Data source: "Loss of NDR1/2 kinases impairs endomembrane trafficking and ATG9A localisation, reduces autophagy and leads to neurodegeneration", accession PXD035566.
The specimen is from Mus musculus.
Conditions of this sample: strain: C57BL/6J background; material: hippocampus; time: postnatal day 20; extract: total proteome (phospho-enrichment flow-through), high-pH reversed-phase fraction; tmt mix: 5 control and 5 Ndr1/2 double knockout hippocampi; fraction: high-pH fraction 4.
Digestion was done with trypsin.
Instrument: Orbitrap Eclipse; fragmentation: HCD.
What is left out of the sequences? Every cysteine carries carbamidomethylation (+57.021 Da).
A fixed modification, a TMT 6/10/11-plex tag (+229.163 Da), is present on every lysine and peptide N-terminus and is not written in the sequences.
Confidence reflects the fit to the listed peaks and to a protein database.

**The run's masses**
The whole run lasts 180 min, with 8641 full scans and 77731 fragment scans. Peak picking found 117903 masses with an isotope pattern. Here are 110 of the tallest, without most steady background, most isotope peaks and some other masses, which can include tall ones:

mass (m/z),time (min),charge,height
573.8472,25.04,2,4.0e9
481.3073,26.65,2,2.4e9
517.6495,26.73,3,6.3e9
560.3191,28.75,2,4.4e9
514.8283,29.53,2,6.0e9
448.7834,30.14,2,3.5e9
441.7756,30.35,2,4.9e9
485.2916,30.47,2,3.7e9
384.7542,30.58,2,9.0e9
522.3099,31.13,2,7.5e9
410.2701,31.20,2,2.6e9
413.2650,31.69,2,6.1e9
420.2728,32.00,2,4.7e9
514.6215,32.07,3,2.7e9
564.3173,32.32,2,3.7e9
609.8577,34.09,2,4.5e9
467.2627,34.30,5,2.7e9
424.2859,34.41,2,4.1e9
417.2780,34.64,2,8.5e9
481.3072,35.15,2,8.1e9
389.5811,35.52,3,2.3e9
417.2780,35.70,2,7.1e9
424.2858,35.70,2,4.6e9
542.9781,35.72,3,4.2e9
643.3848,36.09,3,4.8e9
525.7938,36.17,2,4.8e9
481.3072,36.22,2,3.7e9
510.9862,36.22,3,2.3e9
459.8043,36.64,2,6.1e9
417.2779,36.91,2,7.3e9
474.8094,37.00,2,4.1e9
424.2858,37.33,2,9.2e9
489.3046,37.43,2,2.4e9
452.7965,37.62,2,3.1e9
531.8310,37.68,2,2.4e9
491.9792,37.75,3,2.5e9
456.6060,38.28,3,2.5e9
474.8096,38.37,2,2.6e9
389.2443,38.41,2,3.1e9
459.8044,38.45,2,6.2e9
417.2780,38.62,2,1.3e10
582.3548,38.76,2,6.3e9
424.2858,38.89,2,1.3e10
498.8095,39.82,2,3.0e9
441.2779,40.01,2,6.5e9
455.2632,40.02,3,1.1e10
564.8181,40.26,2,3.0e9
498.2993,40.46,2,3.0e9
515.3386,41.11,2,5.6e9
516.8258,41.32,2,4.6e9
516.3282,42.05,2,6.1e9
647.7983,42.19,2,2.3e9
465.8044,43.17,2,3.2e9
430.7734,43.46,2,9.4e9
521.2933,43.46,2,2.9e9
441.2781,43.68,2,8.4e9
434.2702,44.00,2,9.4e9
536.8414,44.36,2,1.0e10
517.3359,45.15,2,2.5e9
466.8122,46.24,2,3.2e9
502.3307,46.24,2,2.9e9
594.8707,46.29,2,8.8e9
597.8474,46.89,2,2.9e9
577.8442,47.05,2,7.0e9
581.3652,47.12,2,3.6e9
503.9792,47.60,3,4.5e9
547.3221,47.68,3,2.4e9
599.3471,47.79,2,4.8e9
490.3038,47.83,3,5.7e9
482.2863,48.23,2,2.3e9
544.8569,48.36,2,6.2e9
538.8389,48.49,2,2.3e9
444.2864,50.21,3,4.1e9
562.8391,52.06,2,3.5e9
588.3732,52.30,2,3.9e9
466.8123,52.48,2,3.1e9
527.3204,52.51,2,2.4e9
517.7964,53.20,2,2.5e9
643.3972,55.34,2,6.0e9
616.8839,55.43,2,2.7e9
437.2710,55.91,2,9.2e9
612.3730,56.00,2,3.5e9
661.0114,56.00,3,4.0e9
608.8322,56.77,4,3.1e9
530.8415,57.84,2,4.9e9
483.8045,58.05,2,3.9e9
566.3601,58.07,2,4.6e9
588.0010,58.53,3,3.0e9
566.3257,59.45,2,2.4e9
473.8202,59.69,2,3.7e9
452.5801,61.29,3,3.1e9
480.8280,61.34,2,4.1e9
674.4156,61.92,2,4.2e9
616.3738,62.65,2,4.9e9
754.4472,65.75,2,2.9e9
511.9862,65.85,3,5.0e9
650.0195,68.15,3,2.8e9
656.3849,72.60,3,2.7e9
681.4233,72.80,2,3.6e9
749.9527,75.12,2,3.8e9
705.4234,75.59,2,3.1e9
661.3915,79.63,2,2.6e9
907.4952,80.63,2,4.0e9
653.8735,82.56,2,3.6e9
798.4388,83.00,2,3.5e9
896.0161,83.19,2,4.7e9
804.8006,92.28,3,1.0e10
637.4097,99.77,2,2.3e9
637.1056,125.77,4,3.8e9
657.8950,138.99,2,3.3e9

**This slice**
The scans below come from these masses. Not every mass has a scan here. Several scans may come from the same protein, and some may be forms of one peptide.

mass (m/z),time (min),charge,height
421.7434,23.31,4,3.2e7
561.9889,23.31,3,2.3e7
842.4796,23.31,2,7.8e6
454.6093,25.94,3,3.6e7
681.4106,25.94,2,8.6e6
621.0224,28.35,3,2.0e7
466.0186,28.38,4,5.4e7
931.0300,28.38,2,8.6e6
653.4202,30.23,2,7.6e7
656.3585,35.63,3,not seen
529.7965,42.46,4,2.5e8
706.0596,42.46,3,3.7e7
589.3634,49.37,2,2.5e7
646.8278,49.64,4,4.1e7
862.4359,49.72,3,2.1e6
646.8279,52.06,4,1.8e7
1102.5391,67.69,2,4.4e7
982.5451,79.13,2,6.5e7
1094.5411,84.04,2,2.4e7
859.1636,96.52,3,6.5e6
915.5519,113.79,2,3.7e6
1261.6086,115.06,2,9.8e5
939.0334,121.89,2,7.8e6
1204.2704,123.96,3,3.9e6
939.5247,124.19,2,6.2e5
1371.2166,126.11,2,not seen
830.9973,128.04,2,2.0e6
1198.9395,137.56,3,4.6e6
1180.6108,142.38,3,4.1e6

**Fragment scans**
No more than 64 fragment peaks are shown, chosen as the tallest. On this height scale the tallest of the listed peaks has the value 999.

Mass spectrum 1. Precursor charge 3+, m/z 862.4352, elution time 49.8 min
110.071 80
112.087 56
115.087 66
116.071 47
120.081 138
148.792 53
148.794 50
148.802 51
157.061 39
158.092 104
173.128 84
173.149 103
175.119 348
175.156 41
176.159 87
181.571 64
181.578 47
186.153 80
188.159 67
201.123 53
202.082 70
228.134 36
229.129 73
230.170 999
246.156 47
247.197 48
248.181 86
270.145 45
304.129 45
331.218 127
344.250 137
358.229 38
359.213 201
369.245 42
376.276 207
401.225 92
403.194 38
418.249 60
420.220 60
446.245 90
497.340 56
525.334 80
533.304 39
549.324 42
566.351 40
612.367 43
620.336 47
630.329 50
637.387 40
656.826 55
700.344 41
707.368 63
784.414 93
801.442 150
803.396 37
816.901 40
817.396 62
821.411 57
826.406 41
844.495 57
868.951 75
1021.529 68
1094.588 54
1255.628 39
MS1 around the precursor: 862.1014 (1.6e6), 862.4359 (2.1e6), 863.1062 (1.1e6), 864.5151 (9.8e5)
Best hit: RGVSGDREENSFSLNSSISSAR picked at isotope +1 (fairly confident)
Assignments: 230.17 whole tag, 175.12 y1, 801.44 b6, 120.08 immonium F, 158.09 y1-NH3, 784.41 b6-NH3, 401.23 b6++, 525.33 b3-NH3, 229.13 y2-NH3, 1021.53 y10, 707.37 y7, 817.40 b13-NH3++, 420.22 y4, 821.41 y8, 112.09 immonium R-NH3, 656.83 b10-NH3++, 620.34 y6, 246.16 y2, 612.37 b4-NH3, 700.34 b11-NH3++, 816.90 b13-H2O++, 1255.63 y12, 533.30 y5, 403.19 y4-NH3, 803.40 y8-H2O

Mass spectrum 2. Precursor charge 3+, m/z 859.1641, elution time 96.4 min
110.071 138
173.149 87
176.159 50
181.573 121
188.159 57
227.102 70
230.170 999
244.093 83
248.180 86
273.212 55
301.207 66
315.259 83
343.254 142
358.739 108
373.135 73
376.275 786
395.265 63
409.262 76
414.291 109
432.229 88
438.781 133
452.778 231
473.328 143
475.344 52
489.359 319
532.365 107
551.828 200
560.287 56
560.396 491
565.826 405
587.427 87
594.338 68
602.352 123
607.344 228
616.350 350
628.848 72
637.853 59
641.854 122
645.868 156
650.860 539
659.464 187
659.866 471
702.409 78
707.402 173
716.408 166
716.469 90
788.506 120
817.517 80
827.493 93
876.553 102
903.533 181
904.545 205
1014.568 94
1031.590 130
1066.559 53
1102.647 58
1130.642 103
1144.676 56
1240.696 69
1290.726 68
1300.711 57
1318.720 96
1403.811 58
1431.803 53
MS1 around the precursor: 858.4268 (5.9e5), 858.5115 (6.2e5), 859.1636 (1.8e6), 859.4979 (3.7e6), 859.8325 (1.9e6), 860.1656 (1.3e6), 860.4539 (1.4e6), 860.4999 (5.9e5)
Best hit: KETSPETSLIQDEVALK (confident)
Assignments: 230.17 whole tag, 376.28 y1, 650.86 b8-H2O++, 560.40 y3, 659.87 b8++, 565.83 b6++, 616.35 b7++, 489.36 y2, 452.78 b4++, 607.34 b7-H2O++, 904.55 b4, 659.46 y4, 903.53 y6, 707.40 b9-H2O++, 716.41 b9++, 1031.59 y7, 788.51 y5, 358.74 b2++, 1130.64 b6, 876.55 a4, 1318.72 b8, 1014.57 y7-NH3, 716.47 b2, 587.43 b1, 244.09 int(QD), 817.52 b3, 409.26 b3++, 373.14 int(QDE), 227.10 int(PE), 1290.73 a8, 1403.81 a9, 1102.65 a6, 1300.71 b8-H2O, 1144.68 y8, 1431.80 b9

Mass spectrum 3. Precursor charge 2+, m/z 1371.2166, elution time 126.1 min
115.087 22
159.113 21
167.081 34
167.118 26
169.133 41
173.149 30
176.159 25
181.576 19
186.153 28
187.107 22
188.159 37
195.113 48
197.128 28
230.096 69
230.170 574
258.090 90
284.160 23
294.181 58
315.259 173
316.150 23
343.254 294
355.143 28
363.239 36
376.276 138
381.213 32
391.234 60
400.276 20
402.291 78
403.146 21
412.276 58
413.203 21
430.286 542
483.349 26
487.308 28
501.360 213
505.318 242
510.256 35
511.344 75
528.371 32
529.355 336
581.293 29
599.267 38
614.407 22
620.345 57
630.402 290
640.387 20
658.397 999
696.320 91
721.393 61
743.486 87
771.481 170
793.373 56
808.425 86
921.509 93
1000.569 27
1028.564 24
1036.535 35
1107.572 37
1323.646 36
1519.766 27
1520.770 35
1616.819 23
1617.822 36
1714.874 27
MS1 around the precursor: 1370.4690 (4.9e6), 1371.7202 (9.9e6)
Best hit: LSVEIPCPPPVSEADLSTDEK (confident)
Assignments: 658.40 b4, 230.17 whole tag, 430.29 b2, 529.36 b3, 343.25 b1, 630.40 a4, 505.32 y2, 501.36 a3, 315.26 a1, 771.48 b5, 376.28 y1, 921.51 y6, 258.09 int(PC), 743.49 a5, 808.43 y5, 402.29 a2, 511.34 b3-H2O, 230.10 int(PC-CO), 721.39 y4, 391.23 int(PPPV), 294.18 int(PPV), 412.28 b2-H2O, 620.35 y3, 195.11 int(PP), 169.13 int(PV-CO), 599.27 int(PVSEAD), 1107.57 y8, 1323.65 y10, 1617.82 y13 iso1, 1520.77 y12 iso1, 1036.54 y7, 510.26 int(PPVSE), 381.21 int(PPVS), 581.29 int(PPVSEA), 355.14 int(PCP), 487.31 y2-H2O, 197.13 int(PV), 1000.57 a7, 1519.77 y12, 167.12 int(PP-CO), 1028.56 b7, 284.16 int(PVS), 1616.82 y13, 316.15 int(SVE), 187.11 int(SV), 403.15 int(SEAD), 413.20 int(PVSE), 159.11 int(SV-CO), 640.39 b4-H2O

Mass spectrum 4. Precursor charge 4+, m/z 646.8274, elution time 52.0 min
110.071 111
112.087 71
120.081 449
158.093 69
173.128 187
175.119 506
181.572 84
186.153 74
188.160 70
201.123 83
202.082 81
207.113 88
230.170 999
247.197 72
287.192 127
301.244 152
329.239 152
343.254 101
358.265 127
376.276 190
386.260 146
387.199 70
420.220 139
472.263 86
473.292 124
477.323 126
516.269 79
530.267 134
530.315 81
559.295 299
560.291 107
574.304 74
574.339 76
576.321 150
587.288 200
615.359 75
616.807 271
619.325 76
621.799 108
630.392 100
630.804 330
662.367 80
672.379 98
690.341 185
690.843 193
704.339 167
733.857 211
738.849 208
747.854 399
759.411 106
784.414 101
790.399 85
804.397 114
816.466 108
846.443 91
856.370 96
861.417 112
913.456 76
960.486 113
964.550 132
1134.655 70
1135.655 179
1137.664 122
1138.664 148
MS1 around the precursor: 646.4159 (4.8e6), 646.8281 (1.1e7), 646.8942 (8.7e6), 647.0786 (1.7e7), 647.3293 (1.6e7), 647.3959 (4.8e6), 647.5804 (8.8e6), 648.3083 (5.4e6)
Best hit: GVSGDREENSFSLNSSISSARR (confident)
Assignments: 230.17 whole tag, 175.12 y1, 120.08 immonium F, 747.85 b12++, 630.80 b10++, 559.30 y5-NH3, 738.85 b12-H2O++, 587.29 b9++, 173.13 int(SL-CO), 704.34 b11++, 576.32 y5, 386.26 b2, 530.27 b8++, 358.27 a2, 287.19 b1, 473.29 b3, 804.40 b13++, 960.49 y9-NH3, 861.42 b14++, 621.80 b10-H2O++, 759.41 y7-NH3, 784.41 b6-NH3, 672.38 y6-NH3, 846.44 y8-NH3, 472.26 y4-NH3, 201.12 int(SL), 202.08 int(NS), 530.32 b4, 913.46 b7-NH3, 112.09 immonium R-NH3, 158.09 y1-NH3

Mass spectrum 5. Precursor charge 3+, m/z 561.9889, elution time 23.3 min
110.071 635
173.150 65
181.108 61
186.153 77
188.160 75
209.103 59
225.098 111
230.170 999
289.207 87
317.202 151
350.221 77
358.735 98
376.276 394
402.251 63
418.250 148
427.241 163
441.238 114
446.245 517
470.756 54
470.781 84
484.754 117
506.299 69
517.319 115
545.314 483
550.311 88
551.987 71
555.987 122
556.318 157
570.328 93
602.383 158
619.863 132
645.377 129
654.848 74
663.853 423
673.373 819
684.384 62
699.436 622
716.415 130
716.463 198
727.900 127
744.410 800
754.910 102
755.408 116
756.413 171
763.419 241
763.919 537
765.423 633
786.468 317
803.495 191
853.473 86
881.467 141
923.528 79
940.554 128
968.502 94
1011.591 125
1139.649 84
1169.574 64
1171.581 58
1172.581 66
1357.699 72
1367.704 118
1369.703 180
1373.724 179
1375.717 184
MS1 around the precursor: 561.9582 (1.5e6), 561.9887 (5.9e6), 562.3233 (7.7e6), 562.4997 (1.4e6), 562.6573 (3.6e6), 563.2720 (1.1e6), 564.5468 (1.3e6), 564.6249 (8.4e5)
Best hit: SEVQAHSPSRK (confident)
Assignments: 230.17 whole tag, 673.37 b4, 744.41 b5, 110.07 immonium H, 699.44 y4-NH3, 446.25 b2, 545.31 b3, 376.28 y1, 786.47 y5-NH3, 716.46 y4, 803.50 y5, 602.38 y3-NH3, 556.32 parent-NH3+++, 317.20 b1, 418.25 a2, 881.47 b6, 619.86 y9++, 716.42 a5, 645.38 a4, 940.55 y6, 1011.59 y7, 555.99 parent-H2O+++, 484.75 b7++, 517.32 a3, 441.24 b6++, 225.10 int(HS), 358.74 y4++, 968.50 b7, 570.33 y8++, 289.21 a1, 853.47 a6, 1139.65 y8, 470.78 y6++, 923.53 y6-NH3, 350.22 y4-NH3++, 654.85 b10++, 506.30 y7++, 402.25 y5++, 684.38 y10++, 181.11 int(AH-CO), 209.10 int(AH)

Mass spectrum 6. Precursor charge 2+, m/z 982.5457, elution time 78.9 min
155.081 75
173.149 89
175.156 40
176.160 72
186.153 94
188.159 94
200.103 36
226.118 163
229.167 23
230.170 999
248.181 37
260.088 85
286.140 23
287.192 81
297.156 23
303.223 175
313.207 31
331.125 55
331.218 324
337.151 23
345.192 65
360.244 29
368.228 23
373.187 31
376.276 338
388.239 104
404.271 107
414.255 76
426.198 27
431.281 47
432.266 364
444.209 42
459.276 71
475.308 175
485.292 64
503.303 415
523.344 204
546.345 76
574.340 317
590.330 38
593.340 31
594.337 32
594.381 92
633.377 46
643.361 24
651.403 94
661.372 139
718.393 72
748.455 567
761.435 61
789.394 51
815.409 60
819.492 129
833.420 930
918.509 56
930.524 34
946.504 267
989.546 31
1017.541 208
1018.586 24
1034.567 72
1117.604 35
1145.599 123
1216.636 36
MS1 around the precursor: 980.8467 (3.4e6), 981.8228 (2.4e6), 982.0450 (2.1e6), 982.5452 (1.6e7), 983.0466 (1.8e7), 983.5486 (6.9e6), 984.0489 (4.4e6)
Best hit: TTAASGDLAQAPGAFK (confident)
Assignments: 230.17 whole tag, 833.42 b7, 748.46 y5, 503.30 b3, 432.27 b2, 376.28 y1, 331.22 b1, 574.34 b4, 946.50 b8, 1017.54 b9, 523.34 y2, 303.22 a1, 475.31 a3, 226.12 int(APG), 661.37 b5, 819.49 y6, 1145.60 b10, 404.27 a2, 651.40 y4, 594.38 y3, 260.09 int(SGD), 414.26 b2-H2O, 546.35 a4, 155.08 int(PG), 718.39 b6, 485.29 b3-H2O, 815.41 b7-H2O, 918.51 a8, 331.13 int(ASGD), 633.38 a5, 1216.64 b11, 200.10 int(AQ), 1117.60 a10, 930.52 y7-NH3, 989.55 a9, 373.19 int(PGAF), 1018.59 y8, 643.36 b5-H2O, 297.16 int(QAP), 286.14 int(GDL)

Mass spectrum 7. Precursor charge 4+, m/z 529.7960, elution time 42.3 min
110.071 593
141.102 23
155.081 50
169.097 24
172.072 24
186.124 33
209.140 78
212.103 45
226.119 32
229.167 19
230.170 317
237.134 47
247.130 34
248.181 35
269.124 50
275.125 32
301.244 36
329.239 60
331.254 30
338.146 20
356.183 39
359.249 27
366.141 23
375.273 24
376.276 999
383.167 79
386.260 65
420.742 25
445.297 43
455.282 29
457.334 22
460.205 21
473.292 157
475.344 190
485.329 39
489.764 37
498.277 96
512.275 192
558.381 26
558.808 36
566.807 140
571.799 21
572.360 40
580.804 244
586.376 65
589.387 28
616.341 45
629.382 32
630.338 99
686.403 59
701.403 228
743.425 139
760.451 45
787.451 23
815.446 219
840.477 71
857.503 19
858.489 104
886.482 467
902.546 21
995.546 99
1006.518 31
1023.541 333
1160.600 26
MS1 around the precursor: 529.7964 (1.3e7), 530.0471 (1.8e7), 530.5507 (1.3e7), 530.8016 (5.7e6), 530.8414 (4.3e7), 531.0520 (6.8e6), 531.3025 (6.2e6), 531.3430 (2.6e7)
Best hit: VGSLDNAHHVPGGGNVK (confident)
Assignments: 376.28 y1, 110.07 immonium H, 886.48 b7, 1023.54 b8, 230.17 whole tag, 580.80 b9++, 701.40 b5, 815.45 b6, 512.28 b8++, 475.34 y2, 473.29 b3, 743.43 y6-NH3, 858.49 a7, 995.55 a8, 630.34 b10++, 383.17 int(PGGGN), 209.14 int(HV-CO), 840.48 y7-NH3, 386.26 b2, 586.38 b4, 329.24 b1, 686.40 y5-NH3, 155.08 int(PG), 269.12 int(PGGG), 237.13 int(HV), 760.45 y6, 212.10 int(PGG), 445.30 a3, 572.36 y3-NH3, 301.24 a1, 247.13 int(HH-CO), 275.13 int(HH), 629.38 y4-NH3, 1006.52 b8-NH3, 455.28 b3-H2O, 589.39 y3, 359.25 y1-NH3, 1160.60 b9, 558.38 a4, 420.74 y7-NH3++, 172.07 int(GN), 787.45 a6, 457.33 y2-H2O, 571.80 b9-H2O++, 460.21 int(NAHH), 857.50 y7

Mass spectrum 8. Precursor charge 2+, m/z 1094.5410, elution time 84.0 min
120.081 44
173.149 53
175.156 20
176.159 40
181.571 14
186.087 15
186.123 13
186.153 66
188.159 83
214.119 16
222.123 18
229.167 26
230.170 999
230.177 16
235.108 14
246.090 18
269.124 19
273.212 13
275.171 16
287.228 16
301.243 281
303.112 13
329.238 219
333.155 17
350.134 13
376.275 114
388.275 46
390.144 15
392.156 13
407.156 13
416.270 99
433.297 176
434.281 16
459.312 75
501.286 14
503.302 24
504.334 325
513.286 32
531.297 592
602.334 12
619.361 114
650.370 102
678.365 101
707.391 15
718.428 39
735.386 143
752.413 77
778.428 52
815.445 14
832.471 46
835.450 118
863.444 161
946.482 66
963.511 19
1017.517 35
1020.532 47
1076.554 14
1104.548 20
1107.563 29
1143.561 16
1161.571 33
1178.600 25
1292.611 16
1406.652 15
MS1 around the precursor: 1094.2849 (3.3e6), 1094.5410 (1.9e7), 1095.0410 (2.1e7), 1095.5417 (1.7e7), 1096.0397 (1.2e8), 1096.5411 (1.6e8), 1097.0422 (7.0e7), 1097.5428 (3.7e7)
Best hit: VSDFGQM[Oxidation]ASGMNVDAGK (confident)
Assignments: 230.17 whole tag, 531.30 b3, 504.33 y3, 301.24 a1, 329.24 b1, 433.30 y2, 863.44 b6, 735.39 b5, 835.45 a6, 376.28 y1, 619.36 y4, 650.37 a4, 678.37 b4, 416.27 b2, 946.48 y7-NH3, 1020.53 y8, 832.47 y6, 388.28 a2, 120.08 immonium F, 718.43 y5, 1017.52 b8-CH4SO, 1161.57 y10-NH3, 513.29 b3-H2O, 1107.56 y9, 1178.60 y10, 503.30 a3, 1104.55 b9-CH4SO, 963.51 y7, 246.09 int(MN), 333.16 int(FGQ), 214.12 int(NV), 1292.61 b11-CH4SO, 707.39 a5, 390.14 int(SGMN), 186.09 int(GQ), 1406.65 b12-CH4SO, 815.45 y6-NH3, 303.11 int(GMN), 186.12 int(NV-CO), 350.13 int(SDF), 407.16 int(SDFG), 602.33 y4-NH3

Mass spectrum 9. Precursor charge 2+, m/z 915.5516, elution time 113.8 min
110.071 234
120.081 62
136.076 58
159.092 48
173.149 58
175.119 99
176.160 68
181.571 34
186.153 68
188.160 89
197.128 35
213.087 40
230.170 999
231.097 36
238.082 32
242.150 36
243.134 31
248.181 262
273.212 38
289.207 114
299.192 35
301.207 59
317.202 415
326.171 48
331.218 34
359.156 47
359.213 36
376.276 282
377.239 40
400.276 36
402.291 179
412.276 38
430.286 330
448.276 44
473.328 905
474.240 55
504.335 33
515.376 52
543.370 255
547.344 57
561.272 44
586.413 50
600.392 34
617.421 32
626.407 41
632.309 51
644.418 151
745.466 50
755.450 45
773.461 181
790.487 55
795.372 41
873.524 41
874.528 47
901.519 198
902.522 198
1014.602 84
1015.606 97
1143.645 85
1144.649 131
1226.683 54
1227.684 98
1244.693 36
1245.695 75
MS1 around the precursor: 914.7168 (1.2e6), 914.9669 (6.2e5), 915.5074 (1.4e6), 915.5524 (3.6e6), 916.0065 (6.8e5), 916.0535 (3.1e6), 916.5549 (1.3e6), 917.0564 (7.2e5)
Best hit: SILTEQLETIPK (confident)
Assignments: 230.17 whole tag, 473.33 y2, 317.20 b1, 430.29 b2, 376.28 y1, 543.37 b3, 902.52 b6 iso1, 901.52 b6, 773.46 b5, 402.29 a2, 644.42 b4, 289.21 a1, 1015.61 b7 iso1, 1143.65 b8, 1014.60 b7, 1226.68 b9-H2O, 515.38 a3, 745.47 a5, 586.41 y3, 359.16 int(TEQ), 755.45 b5-H2O, 873.52 a6, 626.41 b4-H2O, 213.09 int(TE-H2O), 412.28 b2-H2O, 231.10 int(TE), 1244.69 b9, 242.15 int(QL), 243.13 int(LE)
Probably co-isolated: EDSAYFTGILQK, 2+, precursor 915.51. Ions: 474.24 b2, 504.34 y2, 561.27 b3, 617.42 y3, 632.31 b4, 795.37 b5

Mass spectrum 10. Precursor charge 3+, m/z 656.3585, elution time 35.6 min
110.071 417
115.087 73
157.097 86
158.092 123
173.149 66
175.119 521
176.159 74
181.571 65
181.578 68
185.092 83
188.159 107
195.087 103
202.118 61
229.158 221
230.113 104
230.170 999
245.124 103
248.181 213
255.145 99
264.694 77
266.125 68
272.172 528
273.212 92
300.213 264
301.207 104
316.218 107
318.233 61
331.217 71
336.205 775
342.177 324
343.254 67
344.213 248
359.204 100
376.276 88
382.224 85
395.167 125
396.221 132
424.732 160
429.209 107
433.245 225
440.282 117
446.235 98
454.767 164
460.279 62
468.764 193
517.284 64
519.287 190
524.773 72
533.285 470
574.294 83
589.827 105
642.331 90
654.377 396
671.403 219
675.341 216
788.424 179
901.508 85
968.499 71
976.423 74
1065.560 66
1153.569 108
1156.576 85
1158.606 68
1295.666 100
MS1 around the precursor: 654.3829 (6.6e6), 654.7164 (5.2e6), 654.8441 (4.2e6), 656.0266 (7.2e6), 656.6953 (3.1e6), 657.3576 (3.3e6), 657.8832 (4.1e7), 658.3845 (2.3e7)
Best hit: ARVDHGAEIITQSPSR picked at isotope +1 (confident)
Assignments: 230.17 whole tag, 336.21 b4++, 175.12 y1, 533.29 b8++, 110.07 immonium H, 654.38 b4-NH3, 342.18 y3-NH3, 433.25 b6++, 229.16 b2++, 671.40 b4, 675.34 y6, 468.76 b7++, 788.42 y7, 424.73 b6-NH3++, 396.22 b5-NH3++, 395.17 int(HGAE), 158.09 y1-NH3, 440.28 b2-NH3, 429.21 y4-NH3, 589.83 b9++, 230.11 int(TQ), 301.21 b1, 245.12 y2-NH3, 195.09 int(HG), 359.20 y3, 1295.67 y12, 446.24 y4, 273.21 a1, 157.10 int(SP-CO), 901.51 y8, 574.29 y5, 185.09 int(SP), 524.77 b8-NH3++, 1158.61 y11, 266.13 int(HGA), 1065.56 b8, 202.12 int(TQ-CO)

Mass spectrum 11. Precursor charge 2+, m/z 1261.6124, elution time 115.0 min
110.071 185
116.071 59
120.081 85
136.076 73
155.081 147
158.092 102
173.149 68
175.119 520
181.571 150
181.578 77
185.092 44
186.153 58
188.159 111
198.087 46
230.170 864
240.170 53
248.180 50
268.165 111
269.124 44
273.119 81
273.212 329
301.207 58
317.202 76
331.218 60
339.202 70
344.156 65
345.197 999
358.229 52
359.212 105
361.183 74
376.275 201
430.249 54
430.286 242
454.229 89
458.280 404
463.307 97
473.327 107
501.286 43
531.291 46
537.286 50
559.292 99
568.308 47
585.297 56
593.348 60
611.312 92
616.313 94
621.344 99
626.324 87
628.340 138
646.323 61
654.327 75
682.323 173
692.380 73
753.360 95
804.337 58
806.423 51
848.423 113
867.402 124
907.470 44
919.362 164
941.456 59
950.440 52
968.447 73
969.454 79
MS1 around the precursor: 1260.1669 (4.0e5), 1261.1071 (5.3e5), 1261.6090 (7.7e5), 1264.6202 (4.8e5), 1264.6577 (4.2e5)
Best hit: unidentified

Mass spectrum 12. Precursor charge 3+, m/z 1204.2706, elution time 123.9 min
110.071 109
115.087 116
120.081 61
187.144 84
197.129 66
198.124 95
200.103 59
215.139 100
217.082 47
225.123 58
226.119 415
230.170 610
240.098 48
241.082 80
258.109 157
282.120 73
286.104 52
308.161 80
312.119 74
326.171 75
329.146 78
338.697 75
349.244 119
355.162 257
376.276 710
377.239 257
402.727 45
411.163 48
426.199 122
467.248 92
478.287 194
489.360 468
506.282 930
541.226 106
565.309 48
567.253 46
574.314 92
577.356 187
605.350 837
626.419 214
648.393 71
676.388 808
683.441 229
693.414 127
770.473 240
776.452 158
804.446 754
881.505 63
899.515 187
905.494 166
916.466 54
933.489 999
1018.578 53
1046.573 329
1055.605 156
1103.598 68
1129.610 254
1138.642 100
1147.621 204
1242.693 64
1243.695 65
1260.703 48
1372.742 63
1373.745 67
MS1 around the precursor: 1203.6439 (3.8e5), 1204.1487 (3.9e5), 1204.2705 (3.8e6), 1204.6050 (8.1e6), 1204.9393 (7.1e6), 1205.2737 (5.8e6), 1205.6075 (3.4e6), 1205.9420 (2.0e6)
Best hit: FEVAQELTLSSEAPQEADSFM[Oxidation]GVESGHIK (confident)
Assignments: 933.49 b6, 506.28 b2, 605.35 b3, 676.39 b4, 804.45 b5, 376.28 y1, 230.17 whole tag, 489.36 y2, 226.12 int(PQ), 1046.57 b7, 377.24 b1, 355.16 int(PQE), 1129.61 b8-H2O, 770.47 y5, 683.44 y4, 626.42 y3, 1147.62 b8, 478.29 a2, 577.36 a3, 899.52 y6, 905.49 a6, 776.45 a5, 258.11 int(QE), 1055.61 y8, 426.20 int(EAPQ), 349.24 a1, 110.07 immonium H, 541.23 int(PQEAD), 215.14 int(LT), 1138.64 y9-CH4SO, 198.12 int(PQ-CO), 187.14 int(LT-CO), 329.15 int(AQE), 282.12 int(SGH), 648.39 a4, 1373.75 y11-CH4SO iso1, 197.13 int(LT-H2O), 1243.70 b9-H2O iso1, 1242.69 b9-H2O, 881.51 y6-H2O, 1372.74 y11-CH4SO, 120.08 immonium F, 200.10 int(AQ), 916.47 b6-NH3, 1018.58 a7, 240.10 int(QE-H2O), 411.16 int(ESGH), 1260.70 b9, 217.08 int(SE)

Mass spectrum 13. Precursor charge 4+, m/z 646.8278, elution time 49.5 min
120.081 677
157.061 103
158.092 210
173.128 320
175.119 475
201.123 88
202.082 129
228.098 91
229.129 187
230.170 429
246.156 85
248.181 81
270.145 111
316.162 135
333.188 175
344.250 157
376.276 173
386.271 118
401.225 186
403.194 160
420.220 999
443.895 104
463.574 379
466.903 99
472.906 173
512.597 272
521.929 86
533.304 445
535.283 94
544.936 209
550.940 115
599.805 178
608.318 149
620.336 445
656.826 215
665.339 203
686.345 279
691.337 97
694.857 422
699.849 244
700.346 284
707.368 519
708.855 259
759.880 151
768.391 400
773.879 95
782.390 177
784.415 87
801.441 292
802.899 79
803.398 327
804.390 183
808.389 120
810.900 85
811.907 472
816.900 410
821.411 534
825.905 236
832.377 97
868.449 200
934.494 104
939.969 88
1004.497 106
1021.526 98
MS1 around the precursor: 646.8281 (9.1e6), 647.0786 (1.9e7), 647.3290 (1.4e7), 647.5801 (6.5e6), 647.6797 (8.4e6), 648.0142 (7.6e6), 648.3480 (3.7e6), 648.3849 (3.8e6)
Best hit: RGVSGDREENSFSLNSSISSAR (confident)
Assignments: 420.22 y4, 120.08 immonium F, 821.41 y8, 707.37 y7, 175.12 y1, 533.30 y5, 620.34 y6, 230.17 whole tag, 816.90 b13-H2O++, 803.40 y8-H2O, 173.13 int(SL-CO), 801.44 b6, 700.35 b11-NH3++, 708.86 b11++, 699.85 b11-H2O++, 825.91 b13++, 656.83 b10-NH3++, 158.09 y1-NH3, 665.34 b10++, 229.13 y2-NH3, 401.23 b6++, 804.39 y8-NH3, 599.81 b9-NH3++, 782.39 b12++, 333.19 y3, 472.91 b11+++, 403.19 y4-NH3, 608.32 b9++, 316.16 y3-NH3, 202.08 int(NS), 386.27 b1, 550.94 b13+++, 1004.50 y10-NH3, 443.90 b10+++, 934.49 y9, 1021.53 y10, 773.88 b12-NH3++, 535.28 b8-NH3++, 201.12 int(SL), 784.42 b6-NH3, 521.93 b12+++, 246.16 y2

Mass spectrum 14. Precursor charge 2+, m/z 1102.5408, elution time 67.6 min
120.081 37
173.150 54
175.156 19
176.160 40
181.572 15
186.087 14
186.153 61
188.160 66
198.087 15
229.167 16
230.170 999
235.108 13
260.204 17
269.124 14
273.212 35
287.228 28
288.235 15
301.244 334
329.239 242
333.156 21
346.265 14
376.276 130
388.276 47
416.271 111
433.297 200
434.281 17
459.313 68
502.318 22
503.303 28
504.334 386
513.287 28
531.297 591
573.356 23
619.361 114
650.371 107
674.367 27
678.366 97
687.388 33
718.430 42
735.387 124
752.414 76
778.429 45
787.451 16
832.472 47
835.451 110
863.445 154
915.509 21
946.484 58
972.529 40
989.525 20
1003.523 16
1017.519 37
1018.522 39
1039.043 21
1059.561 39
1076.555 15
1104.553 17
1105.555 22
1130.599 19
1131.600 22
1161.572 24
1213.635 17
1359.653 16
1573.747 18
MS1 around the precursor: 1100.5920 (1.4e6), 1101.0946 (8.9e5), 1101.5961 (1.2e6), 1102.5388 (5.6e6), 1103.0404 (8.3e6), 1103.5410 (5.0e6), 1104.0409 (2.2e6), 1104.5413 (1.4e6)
Compared with scan 8, this peptide measures about 16.00 Da heavier. Recurring here: that scan's b5, b6, y1, y2, y3, y4, y5 and y6.
Best hit: VSDFGQM[Oxidation]ASGM[Oxidation]NVDAGK (confident)
Assignments: 230.17 whole tag, 531.30 b3, 504.33 y3, 301.24 a1, 329.24 b1, 433.30 y2, 863.45 b6, 376.28 y1, 735.39 b5, 619.36 y4, 416.27 b2, 835.45 a6, 650.37 a4, 678.37 b4, 946.48 b7-CH4SO, 832.47 y6, 388.28 a2, 718.43 y5, 972.53 y8-CH4SO, 1059.56 y9-CH4SO, 1018.52 y8-H2O, 1017.52 b8-CH4SO, 120.08 immonium F, 503.30 a3, 513.29 b3-H2O, 1161.57 b10-CH4SO, 1131.60 y10-CH4SO iso1, 1105.56 y9-H2O, 333.16 int(FGQ), 915.51 y7-CH4SO, 1130.60 y10-CH4SO, 1104.55 b9-CH4SO, 186.09 int(GQ)

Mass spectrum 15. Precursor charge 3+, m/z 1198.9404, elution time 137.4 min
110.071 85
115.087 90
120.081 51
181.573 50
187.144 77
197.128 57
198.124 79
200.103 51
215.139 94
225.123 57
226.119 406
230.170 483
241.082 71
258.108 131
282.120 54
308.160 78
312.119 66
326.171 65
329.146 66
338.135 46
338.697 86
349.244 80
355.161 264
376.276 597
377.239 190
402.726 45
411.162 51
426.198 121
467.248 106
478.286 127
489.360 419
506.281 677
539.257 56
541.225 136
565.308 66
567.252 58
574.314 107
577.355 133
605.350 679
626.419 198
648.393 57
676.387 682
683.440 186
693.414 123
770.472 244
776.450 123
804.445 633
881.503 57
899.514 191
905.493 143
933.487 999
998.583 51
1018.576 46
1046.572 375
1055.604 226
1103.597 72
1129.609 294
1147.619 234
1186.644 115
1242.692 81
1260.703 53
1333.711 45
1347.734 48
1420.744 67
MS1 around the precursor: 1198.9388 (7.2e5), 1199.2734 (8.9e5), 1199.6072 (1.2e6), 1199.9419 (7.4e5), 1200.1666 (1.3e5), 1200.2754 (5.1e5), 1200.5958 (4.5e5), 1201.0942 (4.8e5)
Relative to scan 12, this peptide measures about 15.99 Da lighter. Shared peaks include scan 12's b9, y1, y2, y3, y4, y5, y6 and y8.
Best hit: FEVAQELTLSSEAPQEADSFMGVESGHIK (confident)
Assignments: 933.49 b6, 676.39 b4, 605.35 b3, 506.28 b2, 804.45 b5, 376.28 y1, 230.17 whole tag, 489.36 y2, 226.12 int(PQ), 1046.57 b7, 1129.61 b8-H2O, 355.16 int(PQE), 770.47 y5, 1147.62 b8, 1055.60 y8, 626.42 y3, 899.51 y6, 377.24 b1, 683.44 y4, 905.49 a6, 541.23 int(PQEAD), 577.36 a3, 258.11 int(QE), 478.29 a2, 776.45 a5, 426.20 int(EAPQ), 1186.64 y9, 215.14 int(LT), 110.07 immonium H, 1242.69 b9-H2O, 349.24 a1, 198.12 int(PQ-CO), 187.14 int(LT-CO), 1420.74 y11, 329.15 int(AQE), 881.50 y6-H2O, 648.39 a4, 197.13 int(LT-H2O), 282.12 int(SGH), 1260.70 b9, 120.08 immonium F, 411.16 int(ESGH), 200.10 int(AQ), 998.58 y7, 1347.73 b10, 1018.58 a7, 1333.71 y10

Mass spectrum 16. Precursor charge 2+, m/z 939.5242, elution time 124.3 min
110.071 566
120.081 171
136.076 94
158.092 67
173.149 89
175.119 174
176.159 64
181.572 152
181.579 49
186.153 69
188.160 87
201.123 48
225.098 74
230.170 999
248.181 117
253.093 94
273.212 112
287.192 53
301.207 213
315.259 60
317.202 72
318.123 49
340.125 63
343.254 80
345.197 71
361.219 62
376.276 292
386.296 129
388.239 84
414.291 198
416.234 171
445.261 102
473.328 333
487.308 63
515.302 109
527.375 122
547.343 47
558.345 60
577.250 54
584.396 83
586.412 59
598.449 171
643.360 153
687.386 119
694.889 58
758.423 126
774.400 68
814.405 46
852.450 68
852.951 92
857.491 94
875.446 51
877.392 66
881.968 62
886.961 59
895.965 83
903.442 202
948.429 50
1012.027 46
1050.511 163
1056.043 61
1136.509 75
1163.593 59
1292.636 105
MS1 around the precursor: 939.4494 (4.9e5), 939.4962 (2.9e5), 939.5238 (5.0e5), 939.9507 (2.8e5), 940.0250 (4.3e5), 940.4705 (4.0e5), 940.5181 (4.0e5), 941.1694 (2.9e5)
Best hit: GEVQMEFIQ[Deamidated]LPK (confident)
Assignments: 230.17 whole tag, 473.33 y2, 376.28 y1, 903.44 b6, 416.23 b2, 120.08 immonium F, 1050.51 b7, 643.36 b4, 515.30 b3, 1292.64 b9, 388.24 a2, 774.40 b5, 487.31 a3, 1163.59 b8, 586.41 y3, 287.19 b1, 875.45 a6

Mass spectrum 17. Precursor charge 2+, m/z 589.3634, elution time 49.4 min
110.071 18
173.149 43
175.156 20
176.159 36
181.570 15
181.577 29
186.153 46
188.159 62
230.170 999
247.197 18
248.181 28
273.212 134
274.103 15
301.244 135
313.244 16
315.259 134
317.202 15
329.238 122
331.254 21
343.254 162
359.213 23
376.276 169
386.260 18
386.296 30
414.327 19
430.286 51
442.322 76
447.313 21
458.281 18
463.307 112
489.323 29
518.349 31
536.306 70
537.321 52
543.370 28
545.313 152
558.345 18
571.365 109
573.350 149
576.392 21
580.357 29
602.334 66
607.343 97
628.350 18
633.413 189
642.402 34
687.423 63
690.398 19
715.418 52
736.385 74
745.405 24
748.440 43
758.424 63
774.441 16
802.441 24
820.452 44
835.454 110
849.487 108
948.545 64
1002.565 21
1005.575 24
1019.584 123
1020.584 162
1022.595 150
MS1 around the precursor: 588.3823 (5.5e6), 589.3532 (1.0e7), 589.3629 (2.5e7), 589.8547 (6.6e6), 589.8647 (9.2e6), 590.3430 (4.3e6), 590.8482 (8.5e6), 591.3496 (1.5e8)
Best hit: VTDGISK (confident)
Assignments: 230.17 whole tag, 633.41 y4, 376.28 y1, 545.31 b3, 301.24 a1, 329.24 b1, 463.31 y2, 849.49 y6, 602.33 b4, 687.42 a5, 715.42 b5, 430.29 b2, 748.44 y5, 580.36 parent-H2O++, 576.39 y3, 274.10 int(TDG)

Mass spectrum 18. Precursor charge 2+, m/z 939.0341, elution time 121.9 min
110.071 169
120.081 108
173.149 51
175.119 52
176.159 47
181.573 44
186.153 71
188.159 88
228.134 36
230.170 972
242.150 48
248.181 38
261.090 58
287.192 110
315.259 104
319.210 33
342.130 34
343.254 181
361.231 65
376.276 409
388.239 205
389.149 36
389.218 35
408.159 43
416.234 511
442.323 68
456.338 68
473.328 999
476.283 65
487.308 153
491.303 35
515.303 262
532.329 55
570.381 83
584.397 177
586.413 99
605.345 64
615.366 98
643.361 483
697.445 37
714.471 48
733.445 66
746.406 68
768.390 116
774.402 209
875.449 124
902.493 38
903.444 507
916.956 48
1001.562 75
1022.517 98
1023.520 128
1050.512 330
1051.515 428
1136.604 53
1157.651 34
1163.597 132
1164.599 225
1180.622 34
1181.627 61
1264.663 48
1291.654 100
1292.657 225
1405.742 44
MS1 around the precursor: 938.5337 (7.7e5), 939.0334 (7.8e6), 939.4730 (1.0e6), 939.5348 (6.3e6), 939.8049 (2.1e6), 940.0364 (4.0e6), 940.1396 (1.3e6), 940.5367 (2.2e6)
Against scan 16, this peptide measures about 0.98 Da lighter. Shared peaks include that scan's b4, b5, b6, b7, b8, y1, y2 and y3. Moved by the same mass: that scan's b9 to 1291.65.
Best hit: GEVQMEFIQLPK (confident)
Assignments: 473.33 y2, 230.17 whole tag, 416.23 b2, 903.44 b6, 643.36 b4, 1051.52 b7 iso1, 376.28 y1, 1050.51 b7, 515.30 b3, 774.40 b5, 388.24 a2, 487.31 a3, 1163.60 b8, 875.45 a6, 287.19 b1, 120.08 immonium F, 1291.65 b9, 586.41 y3, 615.37 a4, 1022.52 a7, 746.41 a5, 261.09 int(ME), 242.15 int(IQ), 714.47 y4, 408.16 int(MEF), 697.45 y4-NH3, 389.15 int(QME), 228.13 int(VQ), 389.22 int(FIQ)

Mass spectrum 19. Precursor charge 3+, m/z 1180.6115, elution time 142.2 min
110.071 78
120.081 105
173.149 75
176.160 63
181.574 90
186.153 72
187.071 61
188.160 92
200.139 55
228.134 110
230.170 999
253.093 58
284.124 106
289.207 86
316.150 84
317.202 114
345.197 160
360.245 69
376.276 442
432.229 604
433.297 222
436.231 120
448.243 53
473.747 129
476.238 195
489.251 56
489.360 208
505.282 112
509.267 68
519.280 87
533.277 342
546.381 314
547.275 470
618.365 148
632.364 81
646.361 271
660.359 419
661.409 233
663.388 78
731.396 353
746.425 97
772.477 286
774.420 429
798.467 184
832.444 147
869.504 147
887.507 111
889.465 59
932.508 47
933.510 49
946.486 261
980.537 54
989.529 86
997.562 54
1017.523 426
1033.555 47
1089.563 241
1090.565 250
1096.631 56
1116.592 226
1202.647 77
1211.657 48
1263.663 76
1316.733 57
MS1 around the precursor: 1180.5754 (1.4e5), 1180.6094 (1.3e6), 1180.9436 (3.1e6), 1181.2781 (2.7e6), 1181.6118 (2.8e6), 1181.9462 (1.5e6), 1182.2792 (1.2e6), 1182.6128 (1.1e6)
Best hit: SDTLQISDLLVSESREEFVETCPGELK (confident)
Assignments: 230.17 whole tag, 432.23 b2, 376.28 y1, 774.42 b5, 533.28 b3, 772.48 y5, 646.36 b4, 1090.57 b8 iso1, 1089.56 b8, 489.36 y2, 618.37 a4, 317.20 b1, 505.28 a3, 887.51 b6, 284.12 int(PGE), 120.08 immonium F, 746.43 a5, 289.21 a1, 316.15 int(ISD), 1202.65 b9, 933.51 y6 iso1, 932.51 y6, 1033.56 y7

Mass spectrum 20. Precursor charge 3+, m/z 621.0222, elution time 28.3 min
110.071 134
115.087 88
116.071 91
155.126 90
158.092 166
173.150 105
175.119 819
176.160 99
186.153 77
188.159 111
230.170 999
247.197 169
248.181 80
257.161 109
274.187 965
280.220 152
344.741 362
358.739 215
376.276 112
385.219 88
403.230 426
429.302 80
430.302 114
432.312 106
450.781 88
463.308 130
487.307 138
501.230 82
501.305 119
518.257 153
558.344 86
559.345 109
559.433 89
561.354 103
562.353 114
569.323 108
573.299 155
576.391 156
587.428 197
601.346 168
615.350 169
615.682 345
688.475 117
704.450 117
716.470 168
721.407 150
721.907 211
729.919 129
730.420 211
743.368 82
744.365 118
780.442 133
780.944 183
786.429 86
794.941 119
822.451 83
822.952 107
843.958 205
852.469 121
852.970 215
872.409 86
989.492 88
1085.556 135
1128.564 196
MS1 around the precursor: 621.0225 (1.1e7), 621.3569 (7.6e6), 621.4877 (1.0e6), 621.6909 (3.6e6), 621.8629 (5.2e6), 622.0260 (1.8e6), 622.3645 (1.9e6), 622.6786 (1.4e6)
Best hit: KEPSTVSRDEVR (confident)
Assignments: 230.17 whole tag, 274.19 y2, 175.12 y1, 403.23 y3, 615.68 parent-NH3+++ iso1, 358.74 b2++, 721.91 b9-NH3++ iso1, 730.42 b9++ iso1, 587.43 b1, 1128.56 y10-NH3, 615.35 parent-NH3+++, 716.47 b2, 158.09 y1-NH3, 573.30 y10++, 518.26 y4, 721.41 b9-NH3++, 729.92 b9++, 501.31 b5++, 744.37 y6-NH3, 688.48 a2, 257.16 y2-NH3, 559.43 a1, 385.22 y3-H2O, 450.78 b4++, 501.23 y4-NH3

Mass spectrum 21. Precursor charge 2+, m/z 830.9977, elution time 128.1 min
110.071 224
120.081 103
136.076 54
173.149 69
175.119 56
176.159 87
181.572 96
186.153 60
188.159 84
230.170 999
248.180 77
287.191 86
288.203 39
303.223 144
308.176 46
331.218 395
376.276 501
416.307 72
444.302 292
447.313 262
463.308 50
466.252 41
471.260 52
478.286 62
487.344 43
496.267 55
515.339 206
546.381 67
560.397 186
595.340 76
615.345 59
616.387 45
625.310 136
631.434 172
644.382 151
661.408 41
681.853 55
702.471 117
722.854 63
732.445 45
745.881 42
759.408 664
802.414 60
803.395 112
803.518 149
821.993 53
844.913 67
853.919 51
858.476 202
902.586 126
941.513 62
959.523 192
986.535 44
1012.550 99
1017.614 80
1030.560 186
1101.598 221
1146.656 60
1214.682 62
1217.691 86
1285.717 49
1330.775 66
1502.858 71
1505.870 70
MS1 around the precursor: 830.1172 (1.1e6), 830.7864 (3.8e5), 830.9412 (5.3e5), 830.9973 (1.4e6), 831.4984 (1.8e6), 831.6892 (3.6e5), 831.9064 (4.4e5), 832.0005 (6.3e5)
Best hit: TLAEDVTAALAK (confident)
Assignments: 230.17 whole tag, 759.41 b5, 376.28 y1, 331.22 b1, 444.30 b2, 447.31 y2, 1101.60 b9, 515.34 b3, 858.48 b6, 959.52 b7, 1030.56 b8, 560.40 y3, 631.43 y4, 644.38 b4, 803.52 y6, 303.22 a1, 902.59 y7, 702.47 y5, 1012.55 b8-H2O, 1217.69 y10, 1017.61 y8, 416.31 a2, 1330.78 y11, 941.51 b7-H2O, 1214.68 b10, 1146.66 y9, 821.99 parent-H2O++, 1285.72 b11, 616.39 a4, 487.34 a3

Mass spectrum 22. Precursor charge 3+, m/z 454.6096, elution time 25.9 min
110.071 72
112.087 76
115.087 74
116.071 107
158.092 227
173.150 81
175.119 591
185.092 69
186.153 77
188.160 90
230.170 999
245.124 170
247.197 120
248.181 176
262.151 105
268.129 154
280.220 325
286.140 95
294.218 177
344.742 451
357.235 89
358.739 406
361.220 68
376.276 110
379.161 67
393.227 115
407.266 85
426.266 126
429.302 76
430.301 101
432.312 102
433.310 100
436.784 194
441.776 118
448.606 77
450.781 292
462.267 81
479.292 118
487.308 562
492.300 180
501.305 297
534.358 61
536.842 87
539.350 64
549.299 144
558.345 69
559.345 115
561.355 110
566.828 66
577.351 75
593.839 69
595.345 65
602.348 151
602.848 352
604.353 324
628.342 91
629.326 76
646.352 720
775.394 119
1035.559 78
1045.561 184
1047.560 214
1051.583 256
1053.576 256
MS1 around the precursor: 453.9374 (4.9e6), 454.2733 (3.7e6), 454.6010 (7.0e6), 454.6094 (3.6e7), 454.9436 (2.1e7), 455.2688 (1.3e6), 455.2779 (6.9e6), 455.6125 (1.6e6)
Against scan 20, this peptide measures about 499.24 Da lighter. Shared peaks include scan 20's b2++, b4++, b5++ and y1.
Best hit: KEPSTVSR (confident)
Assignments: 230.17 whole tag, 646.35 y6, 175.12 y1, 358.74 b2++, 501.31 b5++, 450.78 b4++, 158.09 y1-NH3, 492.30 b5-H2O++, 294.22 b1++, 245.12 y2-NH3, 268.13 int(PST-H2O), 549.30 y5, 775.39 y7, 441.78 b4-H2O++, 262.15 y2, 286.14 int(PST), 628.34 y6-H2O, 407.27 b3++, 462.27 y4, 448.61 parent-H2O+++, 112.09 immonium R-NH3, 629.33 y6-NH3, 361.22 y3

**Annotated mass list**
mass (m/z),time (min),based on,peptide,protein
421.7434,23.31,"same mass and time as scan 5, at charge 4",SEVQAHSPSRK,Map2
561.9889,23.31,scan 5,SEVQAHSPSRK,Map2
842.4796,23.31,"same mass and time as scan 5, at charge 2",SEVQAHSPSRK,Map2
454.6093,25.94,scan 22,KEPSTVSR,Map2
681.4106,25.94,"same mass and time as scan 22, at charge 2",KEPSTVSR,Map2
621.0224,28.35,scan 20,KEPSTVSRDEVR,Map2
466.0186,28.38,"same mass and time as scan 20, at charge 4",KEPSTVSRDEVR,Map2
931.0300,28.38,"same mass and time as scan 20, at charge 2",KEPSTVSRDEVR,Map2
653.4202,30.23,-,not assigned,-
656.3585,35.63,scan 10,ARVDHGAEIITQSPSR picked at isotope +1,Map2
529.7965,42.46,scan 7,VGSLDNAHHVPGGGNVK,Map2
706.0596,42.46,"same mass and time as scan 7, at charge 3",VGSLDNAHHVPGGGNVK,Map2
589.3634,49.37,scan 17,VTDGISK,Map2
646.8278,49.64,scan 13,RGVSGDREENSFSLNSSISSAR,Map2
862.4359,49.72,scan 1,RGVSGDREENSFSLNSSISSAR picked at isotope +1,Map2
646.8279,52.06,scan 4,GVSGDREENSFSLNSSISSARR,Map2
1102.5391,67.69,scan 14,VSDFGQM[Oxidation]ASGM[Oxidation]NVDAGK,Map2
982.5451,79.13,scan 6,TTAASGDLAQAPGAFK,Map2
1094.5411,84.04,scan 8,VSDFGQM[Oxidation]ASGMNVDAGK,Map2
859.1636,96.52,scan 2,KETSPETSLIQDEVALK,Map2
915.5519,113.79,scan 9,SILTEQLETIPK,Map2
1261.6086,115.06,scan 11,not assigned,-
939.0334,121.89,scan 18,GEVQMEFIQLPK,Map2
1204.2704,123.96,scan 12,FEVAQELTLSSEAPQEADSFM[Oxidation]GVESGHIK,Map2
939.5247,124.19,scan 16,GEVQMEFIQ[Deamidated]LPK,Map2
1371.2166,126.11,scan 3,LSVEIPCPPPVSEADLSTDEK,Map2
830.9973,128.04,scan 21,TLAEDVTAALAK,Map2
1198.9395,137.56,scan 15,FEVAQELTLSSEAPQEADSFMGVESGHIK,Map2
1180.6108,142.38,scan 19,SDTLQISDLLVSESREEFVETCPGELK,Map2

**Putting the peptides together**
- Scans 1, 2, 3, 4, 5, 6, 7, 8, 9, 10, 12, 13, 14, 15, 16, 17, 18, 19, 20, 21 and 22: 17 peptides of Microtubule-associated protein 2 (Map2, P20357). These scans cover residues 1056-1072, 1078-1106, 1158-1207, 1258-1284, 1403-1414, 1453-1464, 1479-1489, 1511-1526, 1532-1538, 1557-1579, 1741-1757, 1771-1786 and 1814-1825 of its 1828 residues.